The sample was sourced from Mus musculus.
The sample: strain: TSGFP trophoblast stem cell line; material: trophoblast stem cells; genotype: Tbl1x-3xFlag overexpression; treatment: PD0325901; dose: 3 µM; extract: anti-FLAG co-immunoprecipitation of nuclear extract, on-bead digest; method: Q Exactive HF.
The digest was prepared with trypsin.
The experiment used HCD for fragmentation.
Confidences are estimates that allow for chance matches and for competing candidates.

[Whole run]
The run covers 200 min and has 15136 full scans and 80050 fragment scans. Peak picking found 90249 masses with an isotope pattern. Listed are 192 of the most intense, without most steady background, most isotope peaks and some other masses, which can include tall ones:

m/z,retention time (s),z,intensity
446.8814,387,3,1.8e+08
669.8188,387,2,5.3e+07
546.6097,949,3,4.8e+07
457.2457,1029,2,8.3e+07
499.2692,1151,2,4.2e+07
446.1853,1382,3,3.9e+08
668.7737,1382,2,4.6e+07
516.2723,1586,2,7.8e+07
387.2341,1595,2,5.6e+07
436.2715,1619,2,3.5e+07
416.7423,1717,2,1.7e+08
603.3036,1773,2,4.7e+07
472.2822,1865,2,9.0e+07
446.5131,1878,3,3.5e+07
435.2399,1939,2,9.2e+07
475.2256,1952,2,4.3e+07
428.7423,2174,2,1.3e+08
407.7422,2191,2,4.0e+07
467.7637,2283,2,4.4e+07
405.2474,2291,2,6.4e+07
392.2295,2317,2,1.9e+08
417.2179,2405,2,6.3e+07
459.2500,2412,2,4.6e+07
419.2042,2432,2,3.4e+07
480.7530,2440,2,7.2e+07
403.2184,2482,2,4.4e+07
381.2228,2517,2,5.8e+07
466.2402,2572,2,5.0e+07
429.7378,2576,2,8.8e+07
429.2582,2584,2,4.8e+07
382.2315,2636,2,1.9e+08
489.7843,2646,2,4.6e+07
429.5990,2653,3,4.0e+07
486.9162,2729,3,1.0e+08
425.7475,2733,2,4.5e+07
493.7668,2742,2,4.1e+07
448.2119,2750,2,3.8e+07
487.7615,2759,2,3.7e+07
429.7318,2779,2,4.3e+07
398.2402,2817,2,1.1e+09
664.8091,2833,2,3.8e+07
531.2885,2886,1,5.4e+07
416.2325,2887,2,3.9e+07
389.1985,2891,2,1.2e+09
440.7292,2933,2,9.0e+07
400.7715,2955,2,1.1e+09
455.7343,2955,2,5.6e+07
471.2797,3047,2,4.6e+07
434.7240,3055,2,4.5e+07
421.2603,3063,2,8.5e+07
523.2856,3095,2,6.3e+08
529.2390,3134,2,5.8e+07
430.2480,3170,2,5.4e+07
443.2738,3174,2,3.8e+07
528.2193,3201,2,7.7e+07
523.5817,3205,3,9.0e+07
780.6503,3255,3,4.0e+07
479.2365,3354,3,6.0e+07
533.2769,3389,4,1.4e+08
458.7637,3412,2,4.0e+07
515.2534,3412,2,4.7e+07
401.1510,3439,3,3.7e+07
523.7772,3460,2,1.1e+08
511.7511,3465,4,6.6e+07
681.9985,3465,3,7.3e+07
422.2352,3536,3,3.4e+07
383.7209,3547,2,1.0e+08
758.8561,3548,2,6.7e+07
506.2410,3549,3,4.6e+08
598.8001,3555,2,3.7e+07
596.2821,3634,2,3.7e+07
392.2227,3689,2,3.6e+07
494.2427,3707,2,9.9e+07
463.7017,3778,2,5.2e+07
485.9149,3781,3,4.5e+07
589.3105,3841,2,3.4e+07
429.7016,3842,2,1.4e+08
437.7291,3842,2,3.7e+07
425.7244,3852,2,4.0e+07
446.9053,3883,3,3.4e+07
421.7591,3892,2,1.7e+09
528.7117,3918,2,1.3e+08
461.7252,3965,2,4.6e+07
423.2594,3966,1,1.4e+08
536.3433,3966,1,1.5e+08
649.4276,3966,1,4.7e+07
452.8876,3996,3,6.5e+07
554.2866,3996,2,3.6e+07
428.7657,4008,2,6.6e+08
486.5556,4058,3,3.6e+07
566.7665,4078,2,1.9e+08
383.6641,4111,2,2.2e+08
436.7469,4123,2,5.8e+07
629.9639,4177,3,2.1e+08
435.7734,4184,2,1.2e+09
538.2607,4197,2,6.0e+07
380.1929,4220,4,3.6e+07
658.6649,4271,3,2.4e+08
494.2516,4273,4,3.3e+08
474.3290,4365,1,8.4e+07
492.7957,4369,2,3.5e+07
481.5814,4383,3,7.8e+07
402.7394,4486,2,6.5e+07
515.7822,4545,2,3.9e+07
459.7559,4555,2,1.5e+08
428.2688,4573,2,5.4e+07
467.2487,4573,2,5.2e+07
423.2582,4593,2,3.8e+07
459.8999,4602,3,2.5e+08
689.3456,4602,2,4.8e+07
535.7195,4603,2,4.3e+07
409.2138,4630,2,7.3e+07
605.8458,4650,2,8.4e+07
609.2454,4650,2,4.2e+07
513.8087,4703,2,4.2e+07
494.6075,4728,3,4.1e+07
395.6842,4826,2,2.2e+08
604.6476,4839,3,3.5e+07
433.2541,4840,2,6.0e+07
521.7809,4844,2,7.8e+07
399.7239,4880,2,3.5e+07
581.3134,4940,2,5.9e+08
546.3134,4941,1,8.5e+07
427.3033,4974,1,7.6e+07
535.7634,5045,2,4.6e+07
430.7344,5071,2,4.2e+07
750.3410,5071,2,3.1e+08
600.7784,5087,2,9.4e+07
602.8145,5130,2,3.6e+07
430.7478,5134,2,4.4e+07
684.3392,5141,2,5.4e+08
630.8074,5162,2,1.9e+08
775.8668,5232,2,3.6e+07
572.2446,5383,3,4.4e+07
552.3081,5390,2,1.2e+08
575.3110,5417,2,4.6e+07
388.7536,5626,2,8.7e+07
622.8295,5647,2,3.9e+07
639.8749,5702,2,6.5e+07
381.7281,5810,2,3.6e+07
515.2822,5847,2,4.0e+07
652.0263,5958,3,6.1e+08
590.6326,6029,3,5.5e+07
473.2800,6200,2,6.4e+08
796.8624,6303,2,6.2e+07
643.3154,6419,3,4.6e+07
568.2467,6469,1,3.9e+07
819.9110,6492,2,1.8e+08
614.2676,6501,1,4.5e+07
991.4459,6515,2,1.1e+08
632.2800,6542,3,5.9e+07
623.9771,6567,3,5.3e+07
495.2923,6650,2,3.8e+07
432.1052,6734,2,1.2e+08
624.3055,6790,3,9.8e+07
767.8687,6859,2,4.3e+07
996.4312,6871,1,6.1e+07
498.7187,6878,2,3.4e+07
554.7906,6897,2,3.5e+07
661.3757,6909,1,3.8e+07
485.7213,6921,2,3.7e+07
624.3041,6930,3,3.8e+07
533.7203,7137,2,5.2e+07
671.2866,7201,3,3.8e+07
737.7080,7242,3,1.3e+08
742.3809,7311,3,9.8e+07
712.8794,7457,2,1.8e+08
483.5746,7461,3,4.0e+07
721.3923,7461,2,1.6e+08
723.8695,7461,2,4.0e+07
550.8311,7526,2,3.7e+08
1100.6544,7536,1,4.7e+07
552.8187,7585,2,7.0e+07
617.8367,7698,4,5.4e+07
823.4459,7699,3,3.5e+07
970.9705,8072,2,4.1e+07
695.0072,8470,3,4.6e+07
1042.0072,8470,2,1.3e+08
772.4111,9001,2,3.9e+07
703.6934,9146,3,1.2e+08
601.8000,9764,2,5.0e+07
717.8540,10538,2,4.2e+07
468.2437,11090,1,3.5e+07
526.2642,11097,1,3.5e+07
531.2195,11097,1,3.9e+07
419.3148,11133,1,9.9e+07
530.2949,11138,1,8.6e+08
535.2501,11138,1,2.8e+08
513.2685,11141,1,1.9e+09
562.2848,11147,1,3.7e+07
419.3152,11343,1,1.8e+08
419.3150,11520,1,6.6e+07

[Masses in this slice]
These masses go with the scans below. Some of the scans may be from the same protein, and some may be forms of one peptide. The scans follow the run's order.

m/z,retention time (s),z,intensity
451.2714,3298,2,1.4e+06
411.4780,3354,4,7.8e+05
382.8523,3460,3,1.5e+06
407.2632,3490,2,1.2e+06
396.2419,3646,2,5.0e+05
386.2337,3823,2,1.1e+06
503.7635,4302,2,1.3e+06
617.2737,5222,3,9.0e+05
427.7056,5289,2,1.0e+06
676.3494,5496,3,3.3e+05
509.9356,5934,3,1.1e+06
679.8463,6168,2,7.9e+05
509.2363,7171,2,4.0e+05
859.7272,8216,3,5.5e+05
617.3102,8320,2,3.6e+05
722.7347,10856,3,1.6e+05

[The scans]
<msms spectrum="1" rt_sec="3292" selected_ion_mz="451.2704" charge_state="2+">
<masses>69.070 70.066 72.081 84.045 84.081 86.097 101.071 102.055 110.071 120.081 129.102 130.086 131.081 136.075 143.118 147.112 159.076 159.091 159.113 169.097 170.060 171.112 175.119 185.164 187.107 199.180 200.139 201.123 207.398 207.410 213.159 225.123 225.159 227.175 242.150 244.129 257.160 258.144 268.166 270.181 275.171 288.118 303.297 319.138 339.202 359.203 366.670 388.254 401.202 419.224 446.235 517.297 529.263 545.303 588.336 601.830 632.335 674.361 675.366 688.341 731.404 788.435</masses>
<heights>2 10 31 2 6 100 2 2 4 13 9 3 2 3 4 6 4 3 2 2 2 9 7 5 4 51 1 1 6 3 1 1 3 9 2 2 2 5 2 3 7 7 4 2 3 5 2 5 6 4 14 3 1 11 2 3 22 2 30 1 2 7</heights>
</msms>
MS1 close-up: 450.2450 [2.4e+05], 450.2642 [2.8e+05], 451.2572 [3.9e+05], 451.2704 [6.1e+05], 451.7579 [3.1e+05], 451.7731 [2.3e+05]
Interpreted peaks: y1 (147.112); y2 (275.171); y3 (388.254); y4 (517.297); y5 (588.336); y6 (675.366); b2 (227.175); y1-H2O (129.102); y1-NH3 (130.086); y2-H2O (257.160); y2-NH3 (258.144); a2 (199.180); internal SA-CO (131.081); internal SA (159.076); internal IS (201.123); internal LQ (242.150); internal SAE (288.118); internal ISAE (401.202); imm(E-H2O) (84.045); imm(K-NH3) (84.081); imm(L/I) (86.097); imm(Q) (101.071); imm(E) (102.055)
Putative IDs:
1. IISAELQK 0.99
Likely also present: LGVSVSPSR/2 at m/z 451.25, with b2 (171.112); y1 (175.119); b3 (270.181); y3 (359.203); y4 (446.235); y5 (545.303); y6 (632.335); y7 (731.404)

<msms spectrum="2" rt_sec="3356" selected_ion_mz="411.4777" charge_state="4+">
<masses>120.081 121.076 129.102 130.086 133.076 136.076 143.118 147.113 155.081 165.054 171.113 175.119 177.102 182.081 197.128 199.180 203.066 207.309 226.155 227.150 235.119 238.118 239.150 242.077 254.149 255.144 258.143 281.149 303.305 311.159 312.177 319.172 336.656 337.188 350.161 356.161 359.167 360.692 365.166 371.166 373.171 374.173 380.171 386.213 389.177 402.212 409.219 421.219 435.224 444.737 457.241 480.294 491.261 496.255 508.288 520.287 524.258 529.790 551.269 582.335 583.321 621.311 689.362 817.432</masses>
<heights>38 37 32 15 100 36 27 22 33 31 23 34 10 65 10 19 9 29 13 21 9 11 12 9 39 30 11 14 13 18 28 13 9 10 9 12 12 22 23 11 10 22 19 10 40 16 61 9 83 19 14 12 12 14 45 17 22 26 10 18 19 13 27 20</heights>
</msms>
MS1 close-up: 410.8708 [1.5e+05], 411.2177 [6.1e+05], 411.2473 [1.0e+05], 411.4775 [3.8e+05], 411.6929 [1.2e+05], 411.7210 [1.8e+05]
Interpreted peaks: y1 (147.113); y5 (583.321); y6(2+) (360.692); y7 (817.432); y7(2+) (409.219); y8(2+) (444.737); y10(2+) (529.790); y1-H2O (129.102); y1-NH3 (130.086); y2-H2O (258.143); a2 (199.180)
Putative IDs:
1. LIDSGVGLAPHHAVEK 0.90

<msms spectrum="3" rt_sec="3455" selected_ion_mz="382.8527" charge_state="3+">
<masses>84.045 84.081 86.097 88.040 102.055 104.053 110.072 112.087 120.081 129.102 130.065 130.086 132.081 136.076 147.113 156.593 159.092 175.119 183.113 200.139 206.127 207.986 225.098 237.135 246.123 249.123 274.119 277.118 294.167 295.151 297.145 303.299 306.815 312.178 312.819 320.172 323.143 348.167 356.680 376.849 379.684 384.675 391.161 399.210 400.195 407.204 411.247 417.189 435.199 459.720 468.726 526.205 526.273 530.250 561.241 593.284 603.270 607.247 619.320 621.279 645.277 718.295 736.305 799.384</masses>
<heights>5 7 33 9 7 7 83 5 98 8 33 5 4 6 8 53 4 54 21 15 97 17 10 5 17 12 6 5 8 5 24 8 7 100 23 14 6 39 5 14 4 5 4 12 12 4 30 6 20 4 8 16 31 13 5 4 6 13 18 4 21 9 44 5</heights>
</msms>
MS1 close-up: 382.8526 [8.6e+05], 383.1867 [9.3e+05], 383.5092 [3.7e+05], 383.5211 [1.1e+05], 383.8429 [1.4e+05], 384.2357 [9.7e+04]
Interpreted peaks: y1 (175.119); y2 (312.178); y2(2+) (156.593); y3 (411.247); y3(2+) (206.127); y4 (526.273); y5(2+) (356.680); y6 (799.384); y6(2+) (400.195); y7(2+) (468.726); y7(3+) (312.819); b3 (348.167); b4 (435.199); b5 (621.279); b6 (736.305); y2-H2O (294.167); y2-NH3 (295.151); y7-H2O(2+) (459.720); b4-H2O (417.189); b5-H2O (603.270); b6-H2O (718.295); a1 (84.045); a2 (183.113); a3 (320.172); a4 (407.204); a5 (593.284); precursor-H2O(3+) (376.849); internal HS (225.098); internal VH (237.135); internal SW-CO (246.123); internal SW (274.119); internal HSWD (526.205); imm(D) (88.040); imm(H) (110.072); imm(R-NH3) (112.087); imm(W) (159.092)
Putative IDs:
1. (pyro)-QVHSWDVHR 0.99
Likely also present: FENLDMSHR/3 at m/z 383.51, with b2 (277.118); b3 (391.161); y3 (399.210); y4 (530.250); y5 (645.277)

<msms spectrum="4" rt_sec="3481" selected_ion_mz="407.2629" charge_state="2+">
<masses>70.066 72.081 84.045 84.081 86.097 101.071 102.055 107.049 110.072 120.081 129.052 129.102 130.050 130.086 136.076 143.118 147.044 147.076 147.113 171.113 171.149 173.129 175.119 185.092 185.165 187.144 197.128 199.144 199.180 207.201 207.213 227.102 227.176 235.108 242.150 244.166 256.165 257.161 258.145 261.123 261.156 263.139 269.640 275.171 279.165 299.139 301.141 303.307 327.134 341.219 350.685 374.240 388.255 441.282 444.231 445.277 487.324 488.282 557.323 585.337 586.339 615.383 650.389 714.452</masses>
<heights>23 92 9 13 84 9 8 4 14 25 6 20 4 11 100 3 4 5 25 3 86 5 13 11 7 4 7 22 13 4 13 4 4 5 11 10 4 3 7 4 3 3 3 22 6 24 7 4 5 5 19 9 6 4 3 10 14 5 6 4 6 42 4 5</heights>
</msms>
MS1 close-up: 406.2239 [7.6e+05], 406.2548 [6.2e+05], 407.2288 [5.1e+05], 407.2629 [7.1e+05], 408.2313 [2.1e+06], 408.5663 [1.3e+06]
Interpreted peaks: y1 (147.113); y3 (275.171); y4 (374.240); y5 (445.277); y7 (615.383); y8 (714.452); b2 (199.144); b3 (256.165); y1-H2O (129.102); y1-NH3 (130.086); y3-H2O (257.161); y3-NH3 (258.145); a2 (171.149); internal GL-CO (143.118); internal GL (171.113); internal GLA (242.150); internal VGLA (341.219); imm(V) (72.081); imm(K-NH3) (84.081); imm(L/I) (86.097)
Putative IDs:
1. VVGLAVGAK 0.99

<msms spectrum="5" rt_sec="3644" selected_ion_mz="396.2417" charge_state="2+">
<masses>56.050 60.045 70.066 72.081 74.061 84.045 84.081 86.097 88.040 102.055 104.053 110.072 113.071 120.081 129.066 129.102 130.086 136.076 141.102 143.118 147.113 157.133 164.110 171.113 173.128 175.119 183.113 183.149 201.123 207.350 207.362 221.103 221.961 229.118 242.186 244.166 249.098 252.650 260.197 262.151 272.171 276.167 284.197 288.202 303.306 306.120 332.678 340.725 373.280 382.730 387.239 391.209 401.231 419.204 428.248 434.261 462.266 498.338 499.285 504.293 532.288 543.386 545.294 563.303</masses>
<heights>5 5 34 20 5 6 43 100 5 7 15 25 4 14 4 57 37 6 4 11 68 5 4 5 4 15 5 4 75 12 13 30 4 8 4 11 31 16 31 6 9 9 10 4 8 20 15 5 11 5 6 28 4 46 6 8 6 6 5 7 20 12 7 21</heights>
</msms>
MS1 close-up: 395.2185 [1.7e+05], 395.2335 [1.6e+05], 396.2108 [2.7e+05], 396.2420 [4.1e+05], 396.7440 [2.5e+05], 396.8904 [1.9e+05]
Interpreted peaks: y1 (147.113); y2 (260.197); y3 (373.280); y5 (543.386); y6(2+) (340.725); b2 (249.098); b3 (306.120); b4 (419.204); b5 (532.288); y1-H2O (129.102); y1-NH3 (130.086); y2-H2O (242.186); a1 (84.045); a2 (221.103); a4 (391.209); a5 (504.293); precursor-H2O(2+) (387.239); internal GI-CO (143.118); internal GI (171.113); internal GII (284.197); imm(K-NH3) (84.081); imm(L/I) (86.097); imm(H) (110.072)
Putative IDs:
1. (pyro)-QHGIILK 0.99

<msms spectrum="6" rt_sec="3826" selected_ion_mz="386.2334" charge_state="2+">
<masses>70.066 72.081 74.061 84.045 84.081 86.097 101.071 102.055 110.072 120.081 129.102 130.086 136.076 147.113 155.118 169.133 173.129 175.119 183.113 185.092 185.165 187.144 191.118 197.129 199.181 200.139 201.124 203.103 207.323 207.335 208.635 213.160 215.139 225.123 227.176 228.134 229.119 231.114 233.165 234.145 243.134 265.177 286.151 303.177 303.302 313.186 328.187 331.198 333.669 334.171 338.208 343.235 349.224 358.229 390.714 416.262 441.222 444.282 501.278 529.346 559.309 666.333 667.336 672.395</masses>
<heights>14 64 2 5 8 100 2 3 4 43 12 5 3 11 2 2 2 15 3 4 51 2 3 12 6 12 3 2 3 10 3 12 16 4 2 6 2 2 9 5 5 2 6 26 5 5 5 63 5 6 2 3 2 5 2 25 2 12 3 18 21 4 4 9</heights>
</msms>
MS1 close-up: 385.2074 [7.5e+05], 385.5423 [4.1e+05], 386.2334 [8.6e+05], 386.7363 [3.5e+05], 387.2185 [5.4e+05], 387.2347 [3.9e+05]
Interpreted peaks: y1 (147.113); y2 (234.145); y3 (331.198); y4 (444.282); y5 (559.309); y6 (672.395); b2 (213.160); b3 (328.187); y1-H2O (129.102); y1-NH3 (130.086); y3-H2O (313.186); a2 (185.165); internal PS (185.092); internal LD-CO (201.124); internal LD (229.119); imm(P) (70.066); imm(V) (72.081); imm(K-NH3) (84.081); imm(L/I) (86.097)
Putative IDs:
1. VLDIPSK 0.99

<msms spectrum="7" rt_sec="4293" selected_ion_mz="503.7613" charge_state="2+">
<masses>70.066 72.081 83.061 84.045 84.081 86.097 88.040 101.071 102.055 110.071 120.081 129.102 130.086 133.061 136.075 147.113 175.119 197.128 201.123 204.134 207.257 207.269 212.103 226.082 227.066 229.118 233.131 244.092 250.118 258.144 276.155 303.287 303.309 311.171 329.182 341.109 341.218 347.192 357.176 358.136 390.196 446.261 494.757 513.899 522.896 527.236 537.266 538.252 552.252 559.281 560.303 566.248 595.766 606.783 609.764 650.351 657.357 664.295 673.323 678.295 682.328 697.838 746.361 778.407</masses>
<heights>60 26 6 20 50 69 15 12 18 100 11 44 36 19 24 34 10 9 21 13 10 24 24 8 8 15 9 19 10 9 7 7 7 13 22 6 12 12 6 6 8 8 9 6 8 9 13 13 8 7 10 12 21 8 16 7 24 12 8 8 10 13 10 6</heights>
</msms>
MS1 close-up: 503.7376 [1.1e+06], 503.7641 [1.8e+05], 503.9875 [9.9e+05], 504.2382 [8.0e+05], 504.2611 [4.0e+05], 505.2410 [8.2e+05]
Interpreted peaks: y1 (147.113); y2 (204.134); y4 (390.196); y5 (537.266); y6 (650.351); y7 (778.407); b2 (229.118); b3 (357.176); y1-H2O (129.102); y1-NH3 (130.086); a2 (201.123); a3 (329.182); precursor-H2O(2+) (494.757); internal GEG-H2O (226.082); internal GEG (244.092); imm(V) (72.081); imm(E-H2O) (84.045); imm(K-NH3) (84.081); imm(L/I) (86.097); imm(Q) (101.071); imm(E) (102.055); imm(F) (120.081)
Putative IDs:
1. VEQLFGEGK 0.99

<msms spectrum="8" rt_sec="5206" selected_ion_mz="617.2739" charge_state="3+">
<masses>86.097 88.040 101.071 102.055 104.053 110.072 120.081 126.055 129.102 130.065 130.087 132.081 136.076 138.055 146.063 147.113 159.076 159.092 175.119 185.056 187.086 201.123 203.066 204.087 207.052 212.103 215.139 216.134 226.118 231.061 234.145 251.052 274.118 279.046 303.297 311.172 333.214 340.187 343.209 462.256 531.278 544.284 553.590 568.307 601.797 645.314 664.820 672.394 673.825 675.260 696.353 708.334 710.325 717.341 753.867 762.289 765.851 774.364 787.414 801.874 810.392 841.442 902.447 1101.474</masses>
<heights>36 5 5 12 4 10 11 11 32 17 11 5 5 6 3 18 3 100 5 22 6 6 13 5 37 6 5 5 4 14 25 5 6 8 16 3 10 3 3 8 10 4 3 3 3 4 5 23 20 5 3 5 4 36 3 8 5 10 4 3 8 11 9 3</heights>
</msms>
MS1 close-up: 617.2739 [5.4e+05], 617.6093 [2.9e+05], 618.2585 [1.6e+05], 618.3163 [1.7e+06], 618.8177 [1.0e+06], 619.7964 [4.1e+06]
Interpreted peaks: y1 (147.113); y2 (234.145); y3 (333.214); y4 (462.256); y6 (672.394); y7 (787.414); y8 (902.447); y10(2+) (544.284); y11(2+) (601.797); y12(2+) (645.314); y13(2+) (673.825); y14(2+) (717.341); b2 (231.061); y1-H2O (129.102); y1-NH3 (130.087); y2-H2O (216.134); y13-H2O(2+) (664.820); y14-H2O(2+) (708.334); y15-NH3(2+) (801.874); a1 (88.040); a2 (203.066); internal WS (274.118); internal PIE (340.187); imm(L/I) (86.097); imm(E) (102.055); imm(W) (159.092)
Putative IDs:
1. DDWSGSDGKDDPIEVSK 0.99

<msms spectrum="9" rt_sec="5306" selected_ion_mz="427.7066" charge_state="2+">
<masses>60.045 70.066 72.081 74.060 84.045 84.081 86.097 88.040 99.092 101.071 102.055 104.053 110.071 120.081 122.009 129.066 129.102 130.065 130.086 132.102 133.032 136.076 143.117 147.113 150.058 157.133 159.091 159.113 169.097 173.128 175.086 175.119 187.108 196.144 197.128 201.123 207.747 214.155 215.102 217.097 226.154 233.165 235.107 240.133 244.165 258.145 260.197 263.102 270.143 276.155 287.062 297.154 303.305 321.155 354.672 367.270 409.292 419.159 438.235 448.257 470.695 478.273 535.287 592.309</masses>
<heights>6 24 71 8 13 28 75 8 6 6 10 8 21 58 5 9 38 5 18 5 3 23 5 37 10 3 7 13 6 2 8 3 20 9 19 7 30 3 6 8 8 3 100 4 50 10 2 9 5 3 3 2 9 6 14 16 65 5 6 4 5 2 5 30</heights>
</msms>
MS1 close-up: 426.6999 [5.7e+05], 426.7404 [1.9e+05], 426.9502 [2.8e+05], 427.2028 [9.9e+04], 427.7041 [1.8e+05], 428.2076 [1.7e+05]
Interpreted peaks: y1 (147.113); y2 (244.165); y4 (448.257); y5 (535.287); y6 (592.309); b2 (263.102); y1-H2O (129.102); y1-NH3 (130.086); y2-H2O (226.154); a1 (88.040); a2 (235.107); imm(S) (60.045); imm(P) (70.066); imm(K-NH3) (84.081); imm(F) (120.081)
Putative IDs:
1. DFGSGFPK 0.85

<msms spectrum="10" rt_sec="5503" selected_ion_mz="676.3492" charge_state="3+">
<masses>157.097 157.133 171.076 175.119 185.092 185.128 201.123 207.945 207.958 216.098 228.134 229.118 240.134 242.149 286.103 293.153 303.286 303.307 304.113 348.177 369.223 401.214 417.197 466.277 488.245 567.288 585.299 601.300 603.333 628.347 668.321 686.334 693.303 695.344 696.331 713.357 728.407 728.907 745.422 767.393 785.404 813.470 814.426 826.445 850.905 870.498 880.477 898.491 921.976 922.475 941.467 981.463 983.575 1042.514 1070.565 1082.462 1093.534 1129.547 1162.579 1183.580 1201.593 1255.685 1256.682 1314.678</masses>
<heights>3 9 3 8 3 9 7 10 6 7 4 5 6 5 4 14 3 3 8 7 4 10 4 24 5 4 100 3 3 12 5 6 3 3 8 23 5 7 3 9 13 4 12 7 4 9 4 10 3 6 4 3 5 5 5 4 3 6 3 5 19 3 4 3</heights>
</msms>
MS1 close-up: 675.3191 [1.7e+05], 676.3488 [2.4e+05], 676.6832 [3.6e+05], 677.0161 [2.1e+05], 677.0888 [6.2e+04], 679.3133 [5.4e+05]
Interpreted peaks: y1 (175.119); y3 (401.214); y4 (488.245); y5 (585.299); y5(2+) (293.153); y6 (713.357); y7 (826.445); y8 (941.467); y9 (1042.514); y10 (1129.547); b6 (686.334); b7 (785.404); b8 (898.491); b11 (1201.593); b11(2+) (601.300); b12 (1314.678); y5-H2O (567.288); y6-H2O (695.344); y6-NH3 (696.331); y6-H2O(2+) (348.177); b2-H2O (240.134); b6-H2O (668.321); b7-H2O (767.393); b8-H2O (880.477); b11-H2O (1183.580); a8 (870.498); internal PS-CO (157.097); internal PS (185.092); internal LS (201.123); internal VE (229.118); internal IQ (242.149); internal STD-H2O (286.103); internal STD (304.113); internal LSTD (417.197)
Putative IDs:
1. EKVEAEVLSTDIQPSPER 0.99

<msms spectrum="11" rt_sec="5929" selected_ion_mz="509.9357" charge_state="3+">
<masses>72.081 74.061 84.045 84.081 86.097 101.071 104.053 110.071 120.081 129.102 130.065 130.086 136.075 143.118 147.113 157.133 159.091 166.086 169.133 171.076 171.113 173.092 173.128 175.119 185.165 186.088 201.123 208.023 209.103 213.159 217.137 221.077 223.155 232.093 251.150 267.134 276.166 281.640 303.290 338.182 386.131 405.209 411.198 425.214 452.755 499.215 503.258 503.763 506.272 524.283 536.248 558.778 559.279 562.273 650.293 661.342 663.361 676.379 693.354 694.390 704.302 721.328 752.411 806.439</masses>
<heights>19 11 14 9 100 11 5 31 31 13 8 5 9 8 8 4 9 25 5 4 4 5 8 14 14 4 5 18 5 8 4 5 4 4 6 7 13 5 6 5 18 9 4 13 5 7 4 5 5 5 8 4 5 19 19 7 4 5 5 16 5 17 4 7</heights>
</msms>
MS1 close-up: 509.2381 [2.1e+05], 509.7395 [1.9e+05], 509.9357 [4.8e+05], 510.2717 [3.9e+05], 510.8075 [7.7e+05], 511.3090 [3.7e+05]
Interpreted peaks: y1 (175.119); y2 (276.166); y3 (405.209); y4 (536.248); y5 (650.293); y6 (721.328); b2 (209.103); b4 (411.198); b5 (524.283); b7 (694.390); y6-NH3 (704.302); b5-H2O (506.272); b7-H2O (676.379); imm(T) (74.061); imm(E-H2O) (84.045); imm(L/I) (86.097); imm(M) (104.053); imm(H) (110.071)
Putative IDs:
1. AHTTLLGLANMETR 0.99

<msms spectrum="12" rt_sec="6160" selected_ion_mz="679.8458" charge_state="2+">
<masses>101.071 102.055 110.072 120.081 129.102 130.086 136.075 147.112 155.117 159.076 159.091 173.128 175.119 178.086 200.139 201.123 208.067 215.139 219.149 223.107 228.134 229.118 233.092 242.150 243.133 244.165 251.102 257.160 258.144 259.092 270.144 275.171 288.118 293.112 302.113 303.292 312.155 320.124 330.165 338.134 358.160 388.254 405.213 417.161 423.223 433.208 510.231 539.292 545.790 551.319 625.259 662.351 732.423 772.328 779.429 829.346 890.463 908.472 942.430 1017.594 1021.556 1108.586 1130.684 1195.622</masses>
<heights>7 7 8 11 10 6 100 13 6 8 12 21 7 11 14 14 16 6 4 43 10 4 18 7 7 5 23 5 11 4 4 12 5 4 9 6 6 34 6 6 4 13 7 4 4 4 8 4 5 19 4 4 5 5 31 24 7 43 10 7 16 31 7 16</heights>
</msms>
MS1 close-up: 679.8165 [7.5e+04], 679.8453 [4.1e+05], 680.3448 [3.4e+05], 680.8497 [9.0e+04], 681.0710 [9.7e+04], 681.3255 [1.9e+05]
Interpreted peaks: y1 (147.112); y2 (275.171); y3 (388.254); y4 (551.319); y6 (779.429); y7 (908.472); y8 (1021.556); y9 (1108.586); y10 (1195.622); b2 (251.102); b3 (338.134); y1-H2O (129.102); y1-NH3 (130.086); y2-H2O (257.160); y2-NH3 (258.144); y5-H2O (662.351); y7-H2O (890.463); y9-H2O(2+) (545.790); b2-H2O (233.092); b3-H2O (320.124); b4-H2O (433.208); a2 (223.107); internal SL-CO (173.128); internal SL (201.123); internal LE-CO (215.139); internal EV (229.118); internal LQ (242.150); internal LE (243.133); internal EY (293.112); internal SLE-H2O (312.155); internal SLE (330.165); internal EVE (358.160); internal YLQ (405.213); imm(Q) (101.071); imm(E) (102.055); imm(Y) (136.075)
Putative IDs:
1. YSSLEVEYLQK 0.99

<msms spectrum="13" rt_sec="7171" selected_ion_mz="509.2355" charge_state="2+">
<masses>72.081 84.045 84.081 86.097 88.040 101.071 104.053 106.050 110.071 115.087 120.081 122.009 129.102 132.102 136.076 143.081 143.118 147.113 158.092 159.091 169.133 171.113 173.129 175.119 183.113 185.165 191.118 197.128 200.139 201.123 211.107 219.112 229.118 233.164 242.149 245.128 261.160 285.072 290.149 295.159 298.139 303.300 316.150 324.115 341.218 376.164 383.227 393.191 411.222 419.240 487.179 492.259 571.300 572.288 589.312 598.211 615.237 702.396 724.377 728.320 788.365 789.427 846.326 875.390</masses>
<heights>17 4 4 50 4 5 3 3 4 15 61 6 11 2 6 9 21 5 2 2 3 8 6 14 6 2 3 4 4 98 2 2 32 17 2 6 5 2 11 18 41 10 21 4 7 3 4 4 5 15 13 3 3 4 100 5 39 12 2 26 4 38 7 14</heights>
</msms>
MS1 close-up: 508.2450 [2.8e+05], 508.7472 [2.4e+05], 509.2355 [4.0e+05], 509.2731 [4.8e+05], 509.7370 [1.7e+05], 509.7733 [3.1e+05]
Interpreted peaks: y1 (175.119); y2 (324.115); y3 (487.179); y4 (615.237); y5 (728.320); y6 (875.390); b2 (143.081); b3 (290.149); y1-NH3 (158.092); y4-NH3 (598.211); a2 (115.087); imm(Q-NH3) (84.045); imm(L/I) (86.097); imm(Q) (101.071); imm(F) (120.081); imm(Y) (136.076)
Putative IDs:
1. AAFLQYC(mmts)R 0.99

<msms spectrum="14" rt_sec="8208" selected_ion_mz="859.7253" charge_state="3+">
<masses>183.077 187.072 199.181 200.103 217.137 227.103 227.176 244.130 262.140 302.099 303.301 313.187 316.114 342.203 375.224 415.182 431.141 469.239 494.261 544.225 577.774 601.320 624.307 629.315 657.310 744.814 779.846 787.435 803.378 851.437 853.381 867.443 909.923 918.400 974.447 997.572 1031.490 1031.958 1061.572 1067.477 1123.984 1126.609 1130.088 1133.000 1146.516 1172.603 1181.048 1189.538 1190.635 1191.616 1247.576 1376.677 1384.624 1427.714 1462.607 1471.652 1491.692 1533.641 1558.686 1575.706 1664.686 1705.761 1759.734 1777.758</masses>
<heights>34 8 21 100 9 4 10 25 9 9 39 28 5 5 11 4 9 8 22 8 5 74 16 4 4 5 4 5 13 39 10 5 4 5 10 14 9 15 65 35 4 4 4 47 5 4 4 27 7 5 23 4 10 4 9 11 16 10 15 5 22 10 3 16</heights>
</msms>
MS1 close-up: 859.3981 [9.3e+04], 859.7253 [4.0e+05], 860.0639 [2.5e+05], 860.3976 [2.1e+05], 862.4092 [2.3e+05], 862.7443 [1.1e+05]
Interpreted peaks: y2 (262.140); y3 (375.224); y5 (601.320); y7 (803.378); y8 (918.400); y9 (1031.490); y10 (1146.516); y12 (1384.624); y13 (1471.652); y14 (1558.686); y14(2+) (779.846); y15 (1705.761); y15(2+) (853.381); y16(2+) (909.923); y17(2+) (974.447); y18(2+) (1031.958); y19(2+) (1067.477); y20(2+) (1133.000); y21(2+) (1189.538); b2 (200.103); b3 (313.187); y2-H2O (244.130); y20-H2O(2+) (1123.984); b2-NH3 (183.077); internal AD (187.072); internal PE (227.103); internal ADE (316.114)
Putative IDs:
1. AQIMADELFSSHTDLDSDPELDK 0.99

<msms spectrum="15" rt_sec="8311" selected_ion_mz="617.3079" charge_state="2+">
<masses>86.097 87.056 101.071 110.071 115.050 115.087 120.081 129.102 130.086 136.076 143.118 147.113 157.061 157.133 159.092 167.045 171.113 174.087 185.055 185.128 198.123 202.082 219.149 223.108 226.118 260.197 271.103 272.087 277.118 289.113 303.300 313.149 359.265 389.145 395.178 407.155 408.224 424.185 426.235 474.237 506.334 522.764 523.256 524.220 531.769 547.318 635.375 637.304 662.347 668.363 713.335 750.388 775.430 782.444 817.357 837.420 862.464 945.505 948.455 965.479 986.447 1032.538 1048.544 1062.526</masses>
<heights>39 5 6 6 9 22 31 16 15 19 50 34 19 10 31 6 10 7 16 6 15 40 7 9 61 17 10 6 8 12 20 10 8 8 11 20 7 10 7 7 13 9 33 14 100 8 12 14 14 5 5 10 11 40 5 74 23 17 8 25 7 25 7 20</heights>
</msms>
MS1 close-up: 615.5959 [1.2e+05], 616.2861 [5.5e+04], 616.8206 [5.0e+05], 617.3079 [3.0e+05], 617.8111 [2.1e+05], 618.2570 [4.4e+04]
Interpreted peaks: y1 (147.113); y2 (260.197); y3 (359.265); y4 (506.334); y5 (635.375); y6 (782.444); y7 (945.505); y8 (1032.538); b2 (202.082); b3 (289.113); y1-H2O (129.102); y1-NH3 (130.086); b2-NH3 (185.055); b3-H2O (271.103); b3-NH3 (272.087); a2 (174.087); internal FEF (424.185); internal FEFV (523.256); imm(L/I) (86.097); imm(N) (87.056); imm(F) (120.081); imm(Y) (136.076)
Putative IDs:
1. SNSYFEFVLK 0.99

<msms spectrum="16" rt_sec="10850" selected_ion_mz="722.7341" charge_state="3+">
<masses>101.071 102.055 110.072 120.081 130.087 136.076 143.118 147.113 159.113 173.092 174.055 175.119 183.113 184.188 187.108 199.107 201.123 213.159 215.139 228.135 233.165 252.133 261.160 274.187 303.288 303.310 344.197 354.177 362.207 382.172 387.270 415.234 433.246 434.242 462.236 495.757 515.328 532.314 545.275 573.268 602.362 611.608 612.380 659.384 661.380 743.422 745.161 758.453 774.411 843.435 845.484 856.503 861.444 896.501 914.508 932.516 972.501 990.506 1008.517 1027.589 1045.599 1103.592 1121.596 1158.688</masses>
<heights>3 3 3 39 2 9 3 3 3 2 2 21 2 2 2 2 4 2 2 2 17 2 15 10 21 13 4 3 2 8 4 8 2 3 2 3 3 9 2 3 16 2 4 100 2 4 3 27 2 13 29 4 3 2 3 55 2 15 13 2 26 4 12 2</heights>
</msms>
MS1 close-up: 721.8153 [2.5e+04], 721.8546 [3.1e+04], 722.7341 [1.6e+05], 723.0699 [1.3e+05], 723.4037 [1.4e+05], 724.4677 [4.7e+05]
Interpreted peaks: y1 (175.119); y2 (274.187); y3 (387.270); y4 (515.328); y5 (602.362); y6 (659.384); y7 (758.453); y8 (845.484); y9 (932.516); y10 (1045.599); y11 (1158.688); b2 (261.160); b3 (362.207); b4 (433.246); b5 (532.314); b8 (774.411); b9 (861.444); b10 (1008.517); b11 (1121.596); y9-H2O (914.508); y10-H2O (1027.589); b3-H2O (344.197); b4-H2O (415.234); b9-H2O (843.435); b10-H2O (990.506); b11-H2O (1103.592); a2 (233.165); internal SV-CO (159.113); internal TA (173.092); internal LS-H2O (183.113); internal SV (187.108); internal LS (201.123); internal LV (213.159); internal LT (215.139); internal VQ (228.135); imm(Q) (101.071); imm(F) (120.081)
Putative IDs:
1. FLTAVQGGSFILSSVGSQLVR 0.99

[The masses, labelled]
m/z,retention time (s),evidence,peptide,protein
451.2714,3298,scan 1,IISAELQK,Kdm5a
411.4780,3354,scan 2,LIDSGVGLAPHHAVEK,Kdm5a
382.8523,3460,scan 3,(pyro)-QVHSWDVHR,Nup133
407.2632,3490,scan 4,VVGLAVGAK,Kdm5a
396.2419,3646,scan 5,(pyro)-QHGIILK,Nup133 (or a close relative)
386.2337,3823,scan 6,VLDIPSK,Kdm5a
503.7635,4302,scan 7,VEQLFGEGK,Kdm5a
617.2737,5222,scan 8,DDWSGSDGKDDPIEVSK,Nup133
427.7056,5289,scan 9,DFGSGFPK,Kdm5a
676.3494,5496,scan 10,EKVEAEVLSTDIQPSPER,Kdm5a
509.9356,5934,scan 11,AHTTLLGLANMETR,Nup133
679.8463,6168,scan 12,YSSLEVEYLQK,Nup133
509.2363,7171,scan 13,AAFLQYC(mmts)R,Nup133
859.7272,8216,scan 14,AQIMADELFSSHTDLDSDPELDK,Nup133
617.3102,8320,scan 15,SNSYFEFVLK,Nup133
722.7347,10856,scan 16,FLTAVQGGSFILSSVGSQLVR,Nup133

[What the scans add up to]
- Scans 1, 2, 4, 6, 7, 9 and 10: 7 peptides of Lysine-specific demethylase 5A (Kdm5a, Q3UXZ9). These scans cover residues 190-207, 248-256, 417-424, 925-940, 1295-1302, 1513-1521 and 1588-1594 of its 1690 residues.
- Scans 3, 5, 8, 11, 12, 13, 14, 15 and 16: 9 peptides of Nuclear pore complex protein Nup133 (Nup133, Q8R0G9). These scans cover residues 210-230, 305-313, 523-530, 536-558, 780-786, 831-841, 948-961, 1080-1096 and 1135-1144 of its 1155 residues. 1 of the peptides could also come from a close relative.